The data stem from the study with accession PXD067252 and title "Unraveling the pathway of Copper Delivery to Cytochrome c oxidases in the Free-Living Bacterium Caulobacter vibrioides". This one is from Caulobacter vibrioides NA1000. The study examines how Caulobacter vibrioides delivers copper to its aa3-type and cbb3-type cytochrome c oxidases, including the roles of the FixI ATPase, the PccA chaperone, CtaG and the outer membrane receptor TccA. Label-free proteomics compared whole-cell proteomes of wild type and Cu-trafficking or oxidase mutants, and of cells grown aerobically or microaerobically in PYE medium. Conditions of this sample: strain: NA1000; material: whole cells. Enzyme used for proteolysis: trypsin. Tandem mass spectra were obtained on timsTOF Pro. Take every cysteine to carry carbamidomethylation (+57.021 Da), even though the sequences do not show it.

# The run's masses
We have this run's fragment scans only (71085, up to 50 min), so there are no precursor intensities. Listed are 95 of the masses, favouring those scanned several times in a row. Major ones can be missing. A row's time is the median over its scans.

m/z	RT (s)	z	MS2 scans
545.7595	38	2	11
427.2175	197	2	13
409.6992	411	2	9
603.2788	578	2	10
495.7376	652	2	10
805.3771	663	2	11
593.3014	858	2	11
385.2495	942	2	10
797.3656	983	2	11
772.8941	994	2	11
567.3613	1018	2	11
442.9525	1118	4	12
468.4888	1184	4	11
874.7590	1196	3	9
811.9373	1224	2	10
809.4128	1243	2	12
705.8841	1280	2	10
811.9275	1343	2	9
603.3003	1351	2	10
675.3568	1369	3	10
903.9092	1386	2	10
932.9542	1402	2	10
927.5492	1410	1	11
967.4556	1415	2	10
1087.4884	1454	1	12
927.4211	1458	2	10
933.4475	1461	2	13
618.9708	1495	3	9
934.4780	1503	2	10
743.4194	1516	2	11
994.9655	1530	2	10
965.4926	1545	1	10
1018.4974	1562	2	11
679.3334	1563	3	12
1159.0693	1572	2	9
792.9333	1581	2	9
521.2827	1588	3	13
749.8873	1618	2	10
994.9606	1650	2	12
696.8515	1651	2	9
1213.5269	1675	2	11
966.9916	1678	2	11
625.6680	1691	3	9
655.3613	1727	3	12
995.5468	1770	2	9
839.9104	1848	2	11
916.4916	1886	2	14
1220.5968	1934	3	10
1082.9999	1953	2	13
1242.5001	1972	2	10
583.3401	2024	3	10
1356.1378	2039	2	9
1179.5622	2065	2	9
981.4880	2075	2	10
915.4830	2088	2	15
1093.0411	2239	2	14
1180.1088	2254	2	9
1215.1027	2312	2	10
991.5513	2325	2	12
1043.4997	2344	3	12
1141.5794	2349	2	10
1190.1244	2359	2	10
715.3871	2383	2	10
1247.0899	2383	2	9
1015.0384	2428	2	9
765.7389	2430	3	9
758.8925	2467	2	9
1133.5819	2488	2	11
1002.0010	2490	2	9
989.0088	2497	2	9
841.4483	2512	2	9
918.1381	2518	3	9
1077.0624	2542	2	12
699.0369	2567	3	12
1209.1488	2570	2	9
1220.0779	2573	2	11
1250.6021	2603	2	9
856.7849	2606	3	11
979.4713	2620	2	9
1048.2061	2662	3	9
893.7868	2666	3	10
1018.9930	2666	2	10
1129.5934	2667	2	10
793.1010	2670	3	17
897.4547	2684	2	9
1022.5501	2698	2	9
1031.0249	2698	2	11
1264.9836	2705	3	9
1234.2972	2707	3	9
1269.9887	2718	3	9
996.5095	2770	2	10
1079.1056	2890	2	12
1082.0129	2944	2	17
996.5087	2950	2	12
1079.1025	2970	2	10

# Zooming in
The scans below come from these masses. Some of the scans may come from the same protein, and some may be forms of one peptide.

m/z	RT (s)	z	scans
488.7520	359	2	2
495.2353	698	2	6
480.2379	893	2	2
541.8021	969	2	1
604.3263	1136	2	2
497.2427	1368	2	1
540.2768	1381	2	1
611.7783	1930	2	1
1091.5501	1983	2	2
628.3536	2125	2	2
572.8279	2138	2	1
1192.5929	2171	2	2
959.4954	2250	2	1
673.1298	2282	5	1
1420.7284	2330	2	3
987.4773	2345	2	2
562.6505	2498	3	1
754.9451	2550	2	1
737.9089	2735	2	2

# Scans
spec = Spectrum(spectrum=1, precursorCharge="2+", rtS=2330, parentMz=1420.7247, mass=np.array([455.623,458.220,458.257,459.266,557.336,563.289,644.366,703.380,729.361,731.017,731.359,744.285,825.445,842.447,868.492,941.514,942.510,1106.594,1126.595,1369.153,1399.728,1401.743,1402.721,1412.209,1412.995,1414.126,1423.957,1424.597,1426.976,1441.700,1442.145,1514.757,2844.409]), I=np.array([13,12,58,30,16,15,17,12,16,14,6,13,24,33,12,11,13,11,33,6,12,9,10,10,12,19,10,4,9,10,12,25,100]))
Peak assignments: 458.26 [y4]; 557.34 [y5 +V]; 644.37 [y6 +S]; 729.36 [b7]; 842.45 [b8 +I]; 941.51 [b9 +V]; 1126.60 [b11 +GQ]; 1399.73 [b14 +SSV]; 1514.76 [b15 +D]; 1412.21 [prec-NH3²⁺]
Possible identities: {"IACDGLVIVGQSSVDQAPVTGESVPVDK": "highly likely, 90%"}
From: P-type Zn(2+) transporter (CCNA_02811, A0A0H3CA19)

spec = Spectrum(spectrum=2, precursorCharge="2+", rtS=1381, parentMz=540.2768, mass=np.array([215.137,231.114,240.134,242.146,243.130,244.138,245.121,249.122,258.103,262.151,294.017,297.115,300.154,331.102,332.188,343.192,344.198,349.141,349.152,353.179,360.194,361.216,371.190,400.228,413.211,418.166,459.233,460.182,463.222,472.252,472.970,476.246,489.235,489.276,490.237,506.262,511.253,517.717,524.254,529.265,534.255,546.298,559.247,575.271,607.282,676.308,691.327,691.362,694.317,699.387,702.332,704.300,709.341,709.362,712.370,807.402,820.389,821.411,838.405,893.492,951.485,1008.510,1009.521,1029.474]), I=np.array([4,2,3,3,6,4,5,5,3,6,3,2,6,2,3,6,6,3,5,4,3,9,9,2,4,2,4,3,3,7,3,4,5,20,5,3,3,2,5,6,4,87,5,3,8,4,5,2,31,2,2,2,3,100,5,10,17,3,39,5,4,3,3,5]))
Peak assignments: 262.15 [y2 +SR]; 361.22 [y3 +V]; 489.28 [y4 +Q]; 546.30 [y5 +G]; 709.36 [y6 +Y]; 838.41 [y7 +E]; 951.49 [y8 +L]; 476.25 [y8²⁺]; 1008.51 [y9 +G]; 242.15 [b3 +AGL]; 371.19 [b4 +E]; 534.26 [b5 +Y]; 244.14 [y2-H2O]; 245.12 [y2-NH3]; 472.25 [y4-NH3]; 529.27 [y5-NH3]; 820.39 [y7-H2O]; 353.18 [b4-H2O]; 506.26 [a5]; 300.15 [GLE internal]; 349.15 [YGQ internal]; 1009.52 [y9+i]
Possible identities: {"AGLEYGQVSR": "almost certain, 99%"}
From: GumN superfamily protein (CCNA_00733, A0A0H3C5F2)

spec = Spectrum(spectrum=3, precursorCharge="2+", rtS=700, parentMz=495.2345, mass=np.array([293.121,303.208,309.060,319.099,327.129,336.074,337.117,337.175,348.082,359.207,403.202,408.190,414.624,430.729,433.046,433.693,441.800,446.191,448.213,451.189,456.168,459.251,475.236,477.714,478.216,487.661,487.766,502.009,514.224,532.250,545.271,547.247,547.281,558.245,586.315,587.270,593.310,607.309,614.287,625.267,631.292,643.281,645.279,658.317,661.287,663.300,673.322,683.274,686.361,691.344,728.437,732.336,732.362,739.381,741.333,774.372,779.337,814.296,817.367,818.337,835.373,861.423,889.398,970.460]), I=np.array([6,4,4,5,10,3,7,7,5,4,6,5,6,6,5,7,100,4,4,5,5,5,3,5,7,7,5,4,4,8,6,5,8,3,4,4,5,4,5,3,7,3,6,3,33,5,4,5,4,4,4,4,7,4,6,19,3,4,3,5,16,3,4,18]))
Peak assignments: 403.20 [y3 +NNR]; 532.25 [y4 +E]; 661.29 [y5 +E]; 774.37 [y6 +I]; 861.42 [y7 +S]; 587.27 [b5]; 643.28 [y5-H2O]
Possible identities: {"QSIEENNR": "almost certain, 99%"}
From: Type I secretion outer membrane protein RsaFa (rsaFa, A0A0H3C731)

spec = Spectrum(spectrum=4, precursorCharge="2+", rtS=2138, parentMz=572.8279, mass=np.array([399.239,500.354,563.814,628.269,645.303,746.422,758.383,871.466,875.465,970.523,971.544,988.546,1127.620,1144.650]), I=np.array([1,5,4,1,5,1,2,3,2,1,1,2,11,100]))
Peak assignments: 500.35 [y4]; 746.42 [y6 +MD]; 875.47 [y7 +E]; 988.55 [y8 +I]; 399.24 [b3 +RIE]; 645.30 [b5 +MD]; 758.38 [b6 +L]; 871.47 [b7 +L]; 970.52 [b8 +V]; 628.27 [b5-NH3]; 563.81 [prec-H2O²⁺]; 1144.65 [prec]
Possible identities: {"RIEMDLLVR": "almost certain, 99%"}
From: Type I secretion outer membrane protein RsaFa (rsaFa, A0A0H3C731)

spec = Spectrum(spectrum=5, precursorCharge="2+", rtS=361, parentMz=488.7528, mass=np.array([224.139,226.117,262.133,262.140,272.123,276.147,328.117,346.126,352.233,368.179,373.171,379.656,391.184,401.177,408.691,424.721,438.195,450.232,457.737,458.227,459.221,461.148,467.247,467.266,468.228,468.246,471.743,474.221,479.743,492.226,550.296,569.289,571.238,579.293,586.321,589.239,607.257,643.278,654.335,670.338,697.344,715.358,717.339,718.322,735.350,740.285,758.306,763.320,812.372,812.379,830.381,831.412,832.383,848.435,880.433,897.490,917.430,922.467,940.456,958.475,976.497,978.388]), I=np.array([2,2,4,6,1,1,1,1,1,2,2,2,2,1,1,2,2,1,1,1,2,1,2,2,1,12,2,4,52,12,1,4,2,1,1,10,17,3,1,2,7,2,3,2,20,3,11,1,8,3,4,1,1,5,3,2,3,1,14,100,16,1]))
Peak assignments: 262.14 [y2 +DK]; 391.18 [y3 +E]; 492.23 [y4 +T]; 607.26 [y5 +D]; 735.35 [y6 +K]; 368.18 [y6²⁺]; 848.44 [y7 +L]; 424.72 [y7²⁺]; 586.32 [b5]; 715.36 [b6 +E]; 830.38 [b7 +D]; 373.17 [y3-H2O]; 474.22 [y4-H2O]; 589.24 [y5-H2O]; 717.34 [y6-H2O]; 718.32 [y6-NH3]; 831.41 [y7-NH3]; 224.14 [b2-H2O]; 352.23 [b3-H2O]; 467.27 [b4-H2O]; 468.25 [b4-NH3]; 569.29 [b5-NH3]; 697.34 [b6-H2O]; 812.38 [b7-H2O]; 479.74 [prec-H2O²⁺]; 976.50 [prec]; 346.13 [DTE internal]; 461.15 [DTED internal]
Possible identities: {"QLKDTEDK": "almost certain, 99%"}
From: Type I secretion outer membrane protein RsaFa (rsaFa, A0A0H3C731)

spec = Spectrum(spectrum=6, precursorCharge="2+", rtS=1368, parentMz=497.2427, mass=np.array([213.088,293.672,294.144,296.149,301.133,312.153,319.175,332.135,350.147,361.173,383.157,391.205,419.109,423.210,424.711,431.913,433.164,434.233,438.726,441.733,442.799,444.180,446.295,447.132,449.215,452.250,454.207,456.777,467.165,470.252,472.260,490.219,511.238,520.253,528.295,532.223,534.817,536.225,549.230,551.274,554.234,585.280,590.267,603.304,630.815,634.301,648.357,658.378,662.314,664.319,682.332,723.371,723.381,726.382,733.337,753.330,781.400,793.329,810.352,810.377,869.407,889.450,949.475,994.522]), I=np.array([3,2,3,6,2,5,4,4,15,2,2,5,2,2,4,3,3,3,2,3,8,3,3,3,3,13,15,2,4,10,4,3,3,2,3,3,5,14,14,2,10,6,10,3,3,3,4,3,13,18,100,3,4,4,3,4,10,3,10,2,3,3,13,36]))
Peak assignments: 470.25 [y3 +HWK]; 585.28 [y4 +D]; 682.33 [y5 +P]; 781.40 [y6 +V]; 391.21 [y6²⁺]; 213.09 [b2 +DP]; 312.15 [b3 +V]; 664.32 [y5-H2O]; 294.14 [b3-H2O]; 350.15 [PDH internal]; 449.22 [VPDH internal]; 536.23 [PDHW internal]
Possible identities: {"DPVPDHWK": "almost certain, 98%"}
From: GntR-family transcriptional regulator (CCNA_01487, A0A0H3C875)

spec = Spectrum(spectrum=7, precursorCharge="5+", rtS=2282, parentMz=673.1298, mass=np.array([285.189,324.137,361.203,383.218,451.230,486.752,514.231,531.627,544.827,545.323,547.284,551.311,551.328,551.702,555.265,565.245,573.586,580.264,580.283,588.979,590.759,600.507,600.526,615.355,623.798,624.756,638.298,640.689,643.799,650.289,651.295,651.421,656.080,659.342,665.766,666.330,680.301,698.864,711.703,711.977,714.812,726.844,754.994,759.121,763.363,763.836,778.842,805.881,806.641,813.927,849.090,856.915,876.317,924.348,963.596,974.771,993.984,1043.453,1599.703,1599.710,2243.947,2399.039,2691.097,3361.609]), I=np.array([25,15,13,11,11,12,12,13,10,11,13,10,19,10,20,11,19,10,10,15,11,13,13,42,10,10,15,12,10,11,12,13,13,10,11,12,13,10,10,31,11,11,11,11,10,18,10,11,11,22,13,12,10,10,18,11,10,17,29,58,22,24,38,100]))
Peak assignments: 383.22 [y3 +HAR]; 555.27 [y5 +GD]; 1599.70 [y15]; 650.29 [y18³⁺ +PDH]; 2399.04 [y22]; 651.42 [b7]; 963.60 [b10 +QAL]; 615.36 [b12²⁺ +HE]; 514.23 [y9-H2O²⁺]; 714.81 [y13-NH3²⁺]; 2243.95 [y21-H2O]; 3361.61 [prec]; 451.23 [ALHE internal]
Possible identities: {"AAGIKPLQALHEPSPDHGPNTGQHSHEGDHAR": "about even, 60%", "none of these": "about even, 40%"}
From: P-type Zn(2+) transporter (CCNA_02811, A0A0H3CA19), if the peptide is right

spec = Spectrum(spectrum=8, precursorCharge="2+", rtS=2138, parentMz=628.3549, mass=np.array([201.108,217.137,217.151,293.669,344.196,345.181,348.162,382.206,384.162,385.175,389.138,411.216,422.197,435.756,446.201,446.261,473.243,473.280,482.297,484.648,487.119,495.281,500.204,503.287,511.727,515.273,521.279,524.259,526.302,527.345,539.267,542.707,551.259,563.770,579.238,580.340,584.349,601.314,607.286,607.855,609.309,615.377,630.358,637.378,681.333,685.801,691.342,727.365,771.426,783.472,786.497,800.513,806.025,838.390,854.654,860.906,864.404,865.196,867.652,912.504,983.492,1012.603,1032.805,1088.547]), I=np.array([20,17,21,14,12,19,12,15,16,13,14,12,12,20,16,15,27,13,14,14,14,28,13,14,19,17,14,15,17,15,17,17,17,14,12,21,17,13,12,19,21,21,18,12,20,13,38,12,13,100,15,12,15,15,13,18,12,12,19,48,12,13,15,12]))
Peak assignments: 615.38 [y7]; 783.47 [y9 +PA]; 912.50 [y10 +E]; 344.20 [b3 +MIV]; 473.24 [b4 +E]; 217.14 [a2]
Possible identities: {"MIVEPAAAALAAK": "highly likely, 90%"}
From: GntR-family transcriptional regulator (CCNA_01487, A0A0H3C875)

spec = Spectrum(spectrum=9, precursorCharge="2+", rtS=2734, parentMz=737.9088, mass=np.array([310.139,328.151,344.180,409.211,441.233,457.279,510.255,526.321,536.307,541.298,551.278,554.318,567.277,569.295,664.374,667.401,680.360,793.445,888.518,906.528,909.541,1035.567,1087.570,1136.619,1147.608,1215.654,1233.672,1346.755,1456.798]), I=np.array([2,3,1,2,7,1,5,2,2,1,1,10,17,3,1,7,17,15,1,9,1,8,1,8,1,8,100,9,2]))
Peak assignments: 409.21 [y3 +FDK]; 510.26 [y4 +T]; 567.28 [y5 +G]; 680.36 [y6 +I]; 793.45 [y7 +I]; 906.53 [y8 +L]; 1035.57 [y9 +E]; 1136.62 [y10 +T]; 1233.67 [y11 +P]; 1346.76 [y12 +L]; 569.30 [b6]; 888.52 [y8-H2O]; 1215.65 [y11-H2O]; 551.28 [b6-H2O]; 541.30 [a6]; 310.14 [PTE-H2O internal]; 328.15 [PTE internal]; 344.18 [TEL internal]; 441.23 [LPTE internal]; 554.32 [PTELI internal]; 667.40 [PTELII internal]
Possible identities: {"GALPTELIIGTFDK": "almost certain, 99%"}
From: Type I secretion outer membrane protein RsaFa (rsaFa, A0A0H3C731)

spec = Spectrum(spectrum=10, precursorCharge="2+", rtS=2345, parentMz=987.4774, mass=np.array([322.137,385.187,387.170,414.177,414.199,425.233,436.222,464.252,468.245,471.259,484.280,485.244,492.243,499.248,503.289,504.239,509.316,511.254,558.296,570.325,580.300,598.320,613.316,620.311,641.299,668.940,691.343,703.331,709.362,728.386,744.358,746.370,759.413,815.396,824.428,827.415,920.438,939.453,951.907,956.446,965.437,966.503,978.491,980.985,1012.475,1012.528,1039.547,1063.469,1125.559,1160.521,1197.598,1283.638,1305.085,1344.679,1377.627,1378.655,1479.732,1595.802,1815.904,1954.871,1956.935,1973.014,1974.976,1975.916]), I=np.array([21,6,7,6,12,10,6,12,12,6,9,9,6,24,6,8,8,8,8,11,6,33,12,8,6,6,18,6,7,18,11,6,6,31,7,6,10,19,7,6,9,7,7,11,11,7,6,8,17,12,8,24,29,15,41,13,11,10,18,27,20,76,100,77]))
Peak assignments: 939.45 [y8]; 1125.56 [y10 +SV]; 1283.64 [y12 +SA]; 1595.80 [y15 +LQA]; 1815.90 [y17 +YG]; 322.14 [b3 +SAY]; 492.24 [b5 +GL]; 620.31 [b6 +Q]; 691.34 [b7 +A]; 511.25 [y9-NH3²⁺]; 1479.73 [b15-H2O]; 464.25 [a5]; 978.49 [prec-H2O²⁺]
Possible identities: {"SAYGLQASASVAEVYGWSK": "highly likely, 90%"}
From: Type I secretion outer membrane protein RsaFa (rsaFa, A0A0H3C731)

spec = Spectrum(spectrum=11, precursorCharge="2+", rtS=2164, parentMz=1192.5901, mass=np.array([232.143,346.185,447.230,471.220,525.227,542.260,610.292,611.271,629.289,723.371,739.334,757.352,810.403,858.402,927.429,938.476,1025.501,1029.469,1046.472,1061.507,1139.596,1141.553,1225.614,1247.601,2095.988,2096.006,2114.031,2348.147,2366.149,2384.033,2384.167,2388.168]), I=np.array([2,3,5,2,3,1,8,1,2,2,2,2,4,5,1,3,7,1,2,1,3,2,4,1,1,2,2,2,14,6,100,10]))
Peak assignments: 232.14 [y2 +GR]; 346.19 [y3 +N]; 447.23 [y4 +T]; 610.29 [y5 +Y]; 723.37 [y6 +L]; 810.40 [y7 +S]; 938.48 [y8 +Q]; 1025.50 [y9 +S]; 1225.61 [y11 +SL]; 2114.03 [y20]; 471.22 [b5]; 542.26 [b6 +A]; 629.29 [b7 +S]; 757.35 [b8 +Q]; 858.40 [b9 +T]; 1046.47 [b11 +ST]; 2096.01 [y20-H2O]; 525.23 [b6-NH3]; 611.27 [b7-H2O]; 739.33 [b8-H2O]; 927.43 [b10-H2O]; 1141.55 [b12-H2O]; 2384.17 [prec]
Possible identities: {"NGVEAASQTSTLSLSQSLYTNGR": "almost certain, 99%"}
From: Type I secretion outer membrane protein RsaFa (rsaFa, A0A0H3C731)

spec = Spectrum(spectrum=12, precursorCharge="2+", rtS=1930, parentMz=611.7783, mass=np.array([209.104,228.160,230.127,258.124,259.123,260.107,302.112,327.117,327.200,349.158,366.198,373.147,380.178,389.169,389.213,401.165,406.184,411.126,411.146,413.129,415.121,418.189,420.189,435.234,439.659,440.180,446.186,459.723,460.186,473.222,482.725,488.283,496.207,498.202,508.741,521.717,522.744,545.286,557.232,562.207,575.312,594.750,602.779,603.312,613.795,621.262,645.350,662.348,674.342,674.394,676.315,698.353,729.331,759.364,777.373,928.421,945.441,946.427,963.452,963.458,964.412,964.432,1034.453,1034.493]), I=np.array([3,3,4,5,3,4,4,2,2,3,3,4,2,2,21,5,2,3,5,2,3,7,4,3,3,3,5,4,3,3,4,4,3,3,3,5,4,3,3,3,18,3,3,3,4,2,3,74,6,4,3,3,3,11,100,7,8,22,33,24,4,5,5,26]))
Peak assignments: 389.21 [y3 +VDR]; 488.28 [y4 +V]; 575.31 [y5 +S]; 662.35 [y6 +S]; 777.37 [y7 +D]; 963.45 [y8 +W]; 1034.49 [y9 +A]; 260.11 [b3 +GMA]; 446.19 [b4 +W]; 759.36 [y7-H2O]; 945.44 [y8-H2O]; 946.43 [y8-NH3]; 473.22 [y8-H2O²⁺]; 508.74 [y9-H2O²⁺]; 418.19 [a4]; 602.78 [prec-H2O²⁺]; 230.13 [AW-CO internal]; 258.12 [AW internal]; 302.11 [WD internal]; 373.15 [AWD internal]; 389.17 [DSSV internal]; 460.19 [AWDS internal]
Possible identities: {"GMAWDSSVVDR": "almost certain, 99%"}
From: GumN superfamily protein (CCNA_00733, A0A0H3C5F2)

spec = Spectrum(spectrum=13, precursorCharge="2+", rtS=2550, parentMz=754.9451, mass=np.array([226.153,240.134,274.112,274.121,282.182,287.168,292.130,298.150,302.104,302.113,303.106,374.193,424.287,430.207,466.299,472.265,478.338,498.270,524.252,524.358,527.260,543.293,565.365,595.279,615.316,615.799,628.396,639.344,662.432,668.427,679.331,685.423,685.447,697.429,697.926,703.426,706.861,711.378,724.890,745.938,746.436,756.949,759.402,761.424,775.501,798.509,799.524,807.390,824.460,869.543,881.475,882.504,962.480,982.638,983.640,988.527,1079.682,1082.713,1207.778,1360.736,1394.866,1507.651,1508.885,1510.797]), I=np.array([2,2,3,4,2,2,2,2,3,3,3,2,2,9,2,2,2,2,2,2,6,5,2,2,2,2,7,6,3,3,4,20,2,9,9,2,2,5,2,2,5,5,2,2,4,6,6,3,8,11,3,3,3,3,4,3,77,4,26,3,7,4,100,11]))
Peak assignments: 628.40 [y6]; 685.42 [y7 +G]; 798.51 [y8 +L]; 869.54 [y9 +A]; 982.64 [y10 +L]; 1079.68 [y11 +P]; 1207.78 [y12 +K]; 697.43 [y13²⁺ +W]; 302.11 [b2 +DW]; 430.21 [b3 +K]; 527.26 [b4 +P]; 711.38 [b6 +LA]; 824.46 [b7 +L]; 881.48 [b8 +G]; 287.17 [y3-H2O]; 274.12 [a2]; 745.94 [prec-H2O²⁺]; 746.44 [prec-NH3²⁺]; 1508.89 [prec]; 226.15 [KP internal]; 282.18 [PLA internal]; 697.93 [y13²⁺+i]
Possible identities: {"DWKPLALGPLIASK": "almost certain, 99%"}
From: GumN superfamily protein (CCNA_00733, A0A0H3C5F2)

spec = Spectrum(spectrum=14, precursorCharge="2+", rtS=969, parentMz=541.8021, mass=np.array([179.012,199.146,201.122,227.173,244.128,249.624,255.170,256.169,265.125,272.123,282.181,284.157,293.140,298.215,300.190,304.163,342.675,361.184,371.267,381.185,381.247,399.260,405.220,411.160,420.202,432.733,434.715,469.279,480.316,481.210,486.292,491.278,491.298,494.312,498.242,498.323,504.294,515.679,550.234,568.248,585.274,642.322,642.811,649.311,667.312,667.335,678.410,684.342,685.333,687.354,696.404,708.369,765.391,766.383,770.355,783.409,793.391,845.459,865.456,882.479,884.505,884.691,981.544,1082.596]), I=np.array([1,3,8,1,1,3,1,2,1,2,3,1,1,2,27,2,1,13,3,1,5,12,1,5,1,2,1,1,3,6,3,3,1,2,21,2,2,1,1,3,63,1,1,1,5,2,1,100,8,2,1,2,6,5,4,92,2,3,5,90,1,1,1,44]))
Peak assignments: 304.16 [y2 +ER]; 361.18 [y3 +G]; 498.24 [y4 +H]; 585.27 [y5 +S]; 293.14 [y5²⁺]; 684.34 [y6 +V]; 342.68 [y6²⁺]; 783.41 [y7 +V]; 882.48 [y8 +V]; 981.54 [y9 +V]; 491.28 [y9²⁺]; 201.12 [b2 +TV]; 300.19 [b3 +V]; 399.26 [b4 +V]; 498.32 [b5 +V]; 481.21 [y4-NH3]; 568.25 [y5-NH3]; 667.31 [y6-NH3]; 765.39 [y7-H2O]; 766.38 [y7-NH3]; 865.46 [y8-NH3]; 432.73 [y8-H2O²⁺]; 282.18 [b3-H2O]; 381.25 [b4-H2O]; 480.32 [b5-H2O]; 371.27 [a4]; 1082.60 [prec]; 298.22 [VVV internal]; 381.19 [VSHG internal]; 411.16 [SHGE internal]
Possible identities: {"TVVVVSHGER": "almost certain, 99%"}
From: P-type Zn(2+) transporter (CCNA_02811, A0A0H3CA19)

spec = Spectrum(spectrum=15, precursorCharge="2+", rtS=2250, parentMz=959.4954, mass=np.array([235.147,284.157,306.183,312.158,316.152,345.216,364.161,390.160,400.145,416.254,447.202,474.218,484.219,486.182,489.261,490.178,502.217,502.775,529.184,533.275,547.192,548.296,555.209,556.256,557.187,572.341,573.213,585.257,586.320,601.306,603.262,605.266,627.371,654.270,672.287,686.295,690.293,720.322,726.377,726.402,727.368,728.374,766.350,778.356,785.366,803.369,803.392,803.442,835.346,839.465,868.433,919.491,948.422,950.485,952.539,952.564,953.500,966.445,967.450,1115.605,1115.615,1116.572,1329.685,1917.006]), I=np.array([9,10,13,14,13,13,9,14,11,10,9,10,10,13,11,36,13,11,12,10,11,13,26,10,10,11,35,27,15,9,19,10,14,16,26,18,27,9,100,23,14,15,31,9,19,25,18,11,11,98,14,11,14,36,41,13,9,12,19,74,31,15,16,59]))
Peak assignments: 345.22 [y3 +TPK]; 489.26 [y5 +GS]; 586.32 [y6 +P]; 726.38 [y8 +GT(-18.01)]; 839.47 [y9 +L]; 952.54 [y10 +I]; 1115.61 [y11 +Y]; 316.15 [b3 +ISD]; 502.22 [b5 +AD]; 603.26 [b6 +T]; 803.37 [b8 +TV]; 966.45 [b9 +Y]; 585.26 [b6-H2O]; 686.30 [b7-H2O]; 785.37 [b8-H2O]; 948.42 [b9-H2O]; 474.22 [a5]; 950.49 [prec-H2O²⁺]
Possible identities: {"ISDADTTVYILGT(-18.01)PGSTPK": "highly likely, 85%", "none of these": "less likely, 15%"}
From: GumN superfamily protein (CCNA_00733, A0A0H3C5F2)

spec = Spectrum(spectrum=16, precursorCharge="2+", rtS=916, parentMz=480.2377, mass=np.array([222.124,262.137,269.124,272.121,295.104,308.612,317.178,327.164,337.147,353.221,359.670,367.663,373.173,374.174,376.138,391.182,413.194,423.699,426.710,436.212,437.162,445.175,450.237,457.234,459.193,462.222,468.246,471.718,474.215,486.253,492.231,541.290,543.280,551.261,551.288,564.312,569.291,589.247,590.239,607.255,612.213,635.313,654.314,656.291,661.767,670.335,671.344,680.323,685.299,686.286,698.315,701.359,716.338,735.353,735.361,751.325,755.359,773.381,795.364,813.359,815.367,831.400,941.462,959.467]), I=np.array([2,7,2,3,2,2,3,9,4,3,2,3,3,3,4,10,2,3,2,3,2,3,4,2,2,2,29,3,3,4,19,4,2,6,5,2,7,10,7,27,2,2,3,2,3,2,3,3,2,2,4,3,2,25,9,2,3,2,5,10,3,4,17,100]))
Against scan 5, this peptide measures about 17.03 Da lighter. The peaks in common include that scan's y2, y3, y4, y5 and y6. Moved by the same mass: that scan's b5 to 569.29, b7 to 813.36.
Peak assignments: 262.14 [y2 +DK]; 391.18 [y3 +E]; 492.23 [y4 +T]; 607.26 [y5 +D]; 735.35 [y6 +K]; 353.22 [b3 +(-17.03)-QLK]; 468.25 [b4 +D]; 569.29 [b5 +T]; 813.36 [b7 +ED]; 373.17 [y3-H2O]; 474.22 [y4-H2O]; 589.25 [y5-H2O]; 590.24 [y5-NH3]; 359.67 [y6-NH3²⁺]; 831.40 [y7-NH3]; 450.24 [b4-H2O]; 551.29 [b5-H2O]; 680.32 [b6-H2O]; 795.36 [b7-H2O]; 471.72 [prec-NH3²⁺]; 959.47 [prec]
Possible identities: {"(-17.03)-QLKDTEDK": "almost certain, 99%"}
From: Type I secretion outer membrane protein RsaFa (rsaFa, A0A0H3C731)

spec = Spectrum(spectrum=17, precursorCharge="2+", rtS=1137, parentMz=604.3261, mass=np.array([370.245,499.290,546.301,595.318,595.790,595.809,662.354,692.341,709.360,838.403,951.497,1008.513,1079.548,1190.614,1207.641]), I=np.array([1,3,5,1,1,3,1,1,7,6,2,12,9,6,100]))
Against scan 2, the neutral mass is about 128.10 Da heavier. Recurring here: that scan's y5, y6, y7, y8 and y9. Moved by the same mass: that scan's b3 to 370.25 (b4 here), b4 to 499.29 (b5 here), b5 to 662.35 (b6 here).
Peak assignments: 546.30 [y5]; 709.36 [y6 +Y]; 838.40 [y7 +E]; 951.50 [y8 +L]; 1008.51 [y9 +G]; 1079.55 [y10 +A]; 370.25 [b4]; 499.29 [b5 +E]; 662.35 [b6 +Y]; 692.34 [y6-NH3]; 595.32 [prec-H2O²⁺]; 595.81 [prec-NH3²⁺]; 1207.64 [prec]
Possible identities: {"KAGLEYGQVSR": "almost certain, 99%"}
From: GumN superfamily protein (CCNA_00733, A0A0H3C5F2)

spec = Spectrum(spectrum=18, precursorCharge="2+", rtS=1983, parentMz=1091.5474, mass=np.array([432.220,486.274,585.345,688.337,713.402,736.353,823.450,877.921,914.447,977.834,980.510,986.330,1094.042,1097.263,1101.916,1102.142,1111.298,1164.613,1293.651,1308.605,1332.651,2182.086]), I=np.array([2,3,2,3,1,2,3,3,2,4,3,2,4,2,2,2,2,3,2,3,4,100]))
Peak assignments: 432.22 [y4]; 688.34 [y7 +AGQ]; 1332.65 [y13]; 914.45 [y17²⁺]; 585.35 [b6]; 713.40 [b7 +Q]; 2182.09 [prec]
Possible identities: {"AALVVMQHETLATEAGQAADR": "highly likely, 90%"}
From: GntR-family transcriptional regulator (CCNA_01487, A0A0H3C875)

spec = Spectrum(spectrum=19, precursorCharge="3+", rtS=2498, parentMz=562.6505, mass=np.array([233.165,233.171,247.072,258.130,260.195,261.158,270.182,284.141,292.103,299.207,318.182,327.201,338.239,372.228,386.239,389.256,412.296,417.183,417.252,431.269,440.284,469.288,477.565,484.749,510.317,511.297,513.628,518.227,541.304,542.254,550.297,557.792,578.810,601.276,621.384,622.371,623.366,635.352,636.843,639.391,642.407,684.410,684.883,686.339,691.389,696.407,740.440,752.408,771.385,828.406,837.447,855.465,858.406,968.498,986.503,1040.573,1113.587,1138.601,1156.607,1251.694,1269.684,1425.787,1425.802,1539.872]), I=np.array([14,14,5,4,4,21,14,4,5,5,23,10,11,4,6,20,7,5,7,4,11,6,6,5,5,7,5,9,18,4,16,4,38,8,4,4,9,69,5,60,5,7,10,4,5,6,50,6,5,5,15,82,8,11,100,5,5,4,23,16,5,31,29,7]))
Peak assignments: 386.24 [y4]; 639.39 [y6 +PR]; 740.44 [y7 +T]; 855.47 [y8 +D]; 986.50 [y9 +M]; 550.30 [y10²⁺ +L]; 1156.61 [y11 +G]; 578.81 [y11²⁺]; 1269.68 [y12 +L]; 635.35 [y12²⁺]; 684.88 [y13²⁺ +V]; 1425.79 [y14 +G]; 513.63 [y15³⁺ +L]; 261.16 [b2 +FL]; 318.18 [b3 +G]; 417.25 [b4 +V]; 622.37 [y6-NH3]; 837.45 [y8-H2O]; 968.50 [y9-H2O]; 484.75 [y9-H2O²⁺]; 1138.60 [y11-H2O]; 1251.69 [y12-H2O]; 233.17 [a2]; 389.26 [a4]; 247.07 [MD internal]; 270.18 [LGV internal]; 327.20 [GVLG internal]
Possible identities: {"FLGVLGLMDTPRPAAK": "almost certain, 99%"}
From: P-type Zn(2+) transporter (CCNA_02811, A0A0H3CA19)

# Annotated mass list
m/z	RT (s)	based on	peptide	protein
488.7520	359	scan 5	QLKDTEDK	rsaFa
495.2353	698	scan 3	QSIEENNR	rsaFa
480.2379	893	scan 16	(-17.03)-QLKDTEDK	rsaFa
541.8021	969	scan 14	TVVVVSHGER	P-type Zn(2+) transporter (A0A0H3CA19)
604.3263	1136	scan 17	KAGLEYGQVSR	GumN superfamily protein (A0A0H3C5F2)
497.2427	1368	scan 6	DPVPDHWK	GntR-family transcriptional regulator (A0A0H3C875)
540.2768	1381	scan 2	AGLEYGQVSR	GumN superfamily protein (A0A0H3C5F2)
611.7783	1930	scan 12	GMAWDSSVVDR	GumN superfamily protein (A0A0H3C5F2)
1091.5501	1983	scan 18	AALVVMQHETLATEAGQAADR	GntR-family transcriptional regulator (A0A0H3C875)
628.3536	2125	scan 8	MIVEPAAAALAAK	GntR-family transcriptional regulator (A0A0H3C875)
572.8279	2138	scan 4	RIEMDLLVR	rsaFa
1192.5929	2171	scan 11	NGVEAASQTSTLSLSQSLYTNGR	rsaFa
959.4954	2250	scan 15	ISDADTTVYILGT(-18.01)PGSTPK	GumN superfamily protein (A0A0H3C5F2)
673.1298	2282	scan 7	AAGIKPLQALHEPSPDHGPNTGQHSHEGDHAR (uncertain)	P-type Zn(2+) transporter (A0A0H3CA19), if the peptide is right
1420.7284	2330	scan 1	IACDGLVIVGQSSVDQAPVTGESVPVDK	P-type Zn(2+) transporter (A0A0H3CA19)
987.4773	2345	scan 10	SAYGLQASASVAEVYGWSK	rsaFa
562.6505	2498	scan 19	FLGVLGLMDTPRPAAK	P-type Zn(2+) transporter (A0A0H3CA19)
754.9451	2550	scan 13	DWKPLALGPLIASK	GumN superfamily protein (A0A0H3C5F2)
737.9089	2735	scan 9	GALPTELIIGTFDK	rsaFa

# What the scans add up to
- Scans 1, 14 and 19: 3 peptides of P-type Zn(2+) transporter (CCNA_02811, A0A0H3CA19). These scans cover residues 186-213 and 479-504 of its 677 residues. Scan 7 may belong here too.
- Scans 2, 12, 13, 15 and 17: 5 peptides of GumN superfamily protein (CCNA_00733, A0A0H3C5F2). These scans cover residues 48-77, 142-155 and 159-169 of its 312 residues.
- Scans 3, 4, 5, 9, 10, 11 and 16: 6 peptides of Type I secretion outer membrane protein RsaFa (rsaFa, A0A0H3C731). These scans cover residues 68-86, 92-114, 135-143, 171-178, 327-334 and 455-468 of its 527 residues.
- Scans 6, 8 and 18: 3 peptides of GntR-family transcriptional regulator (CCNA_01487, A0A0H3C875). These scans cover residues 121-133, 145-165 and 207-214 of its 248 residues.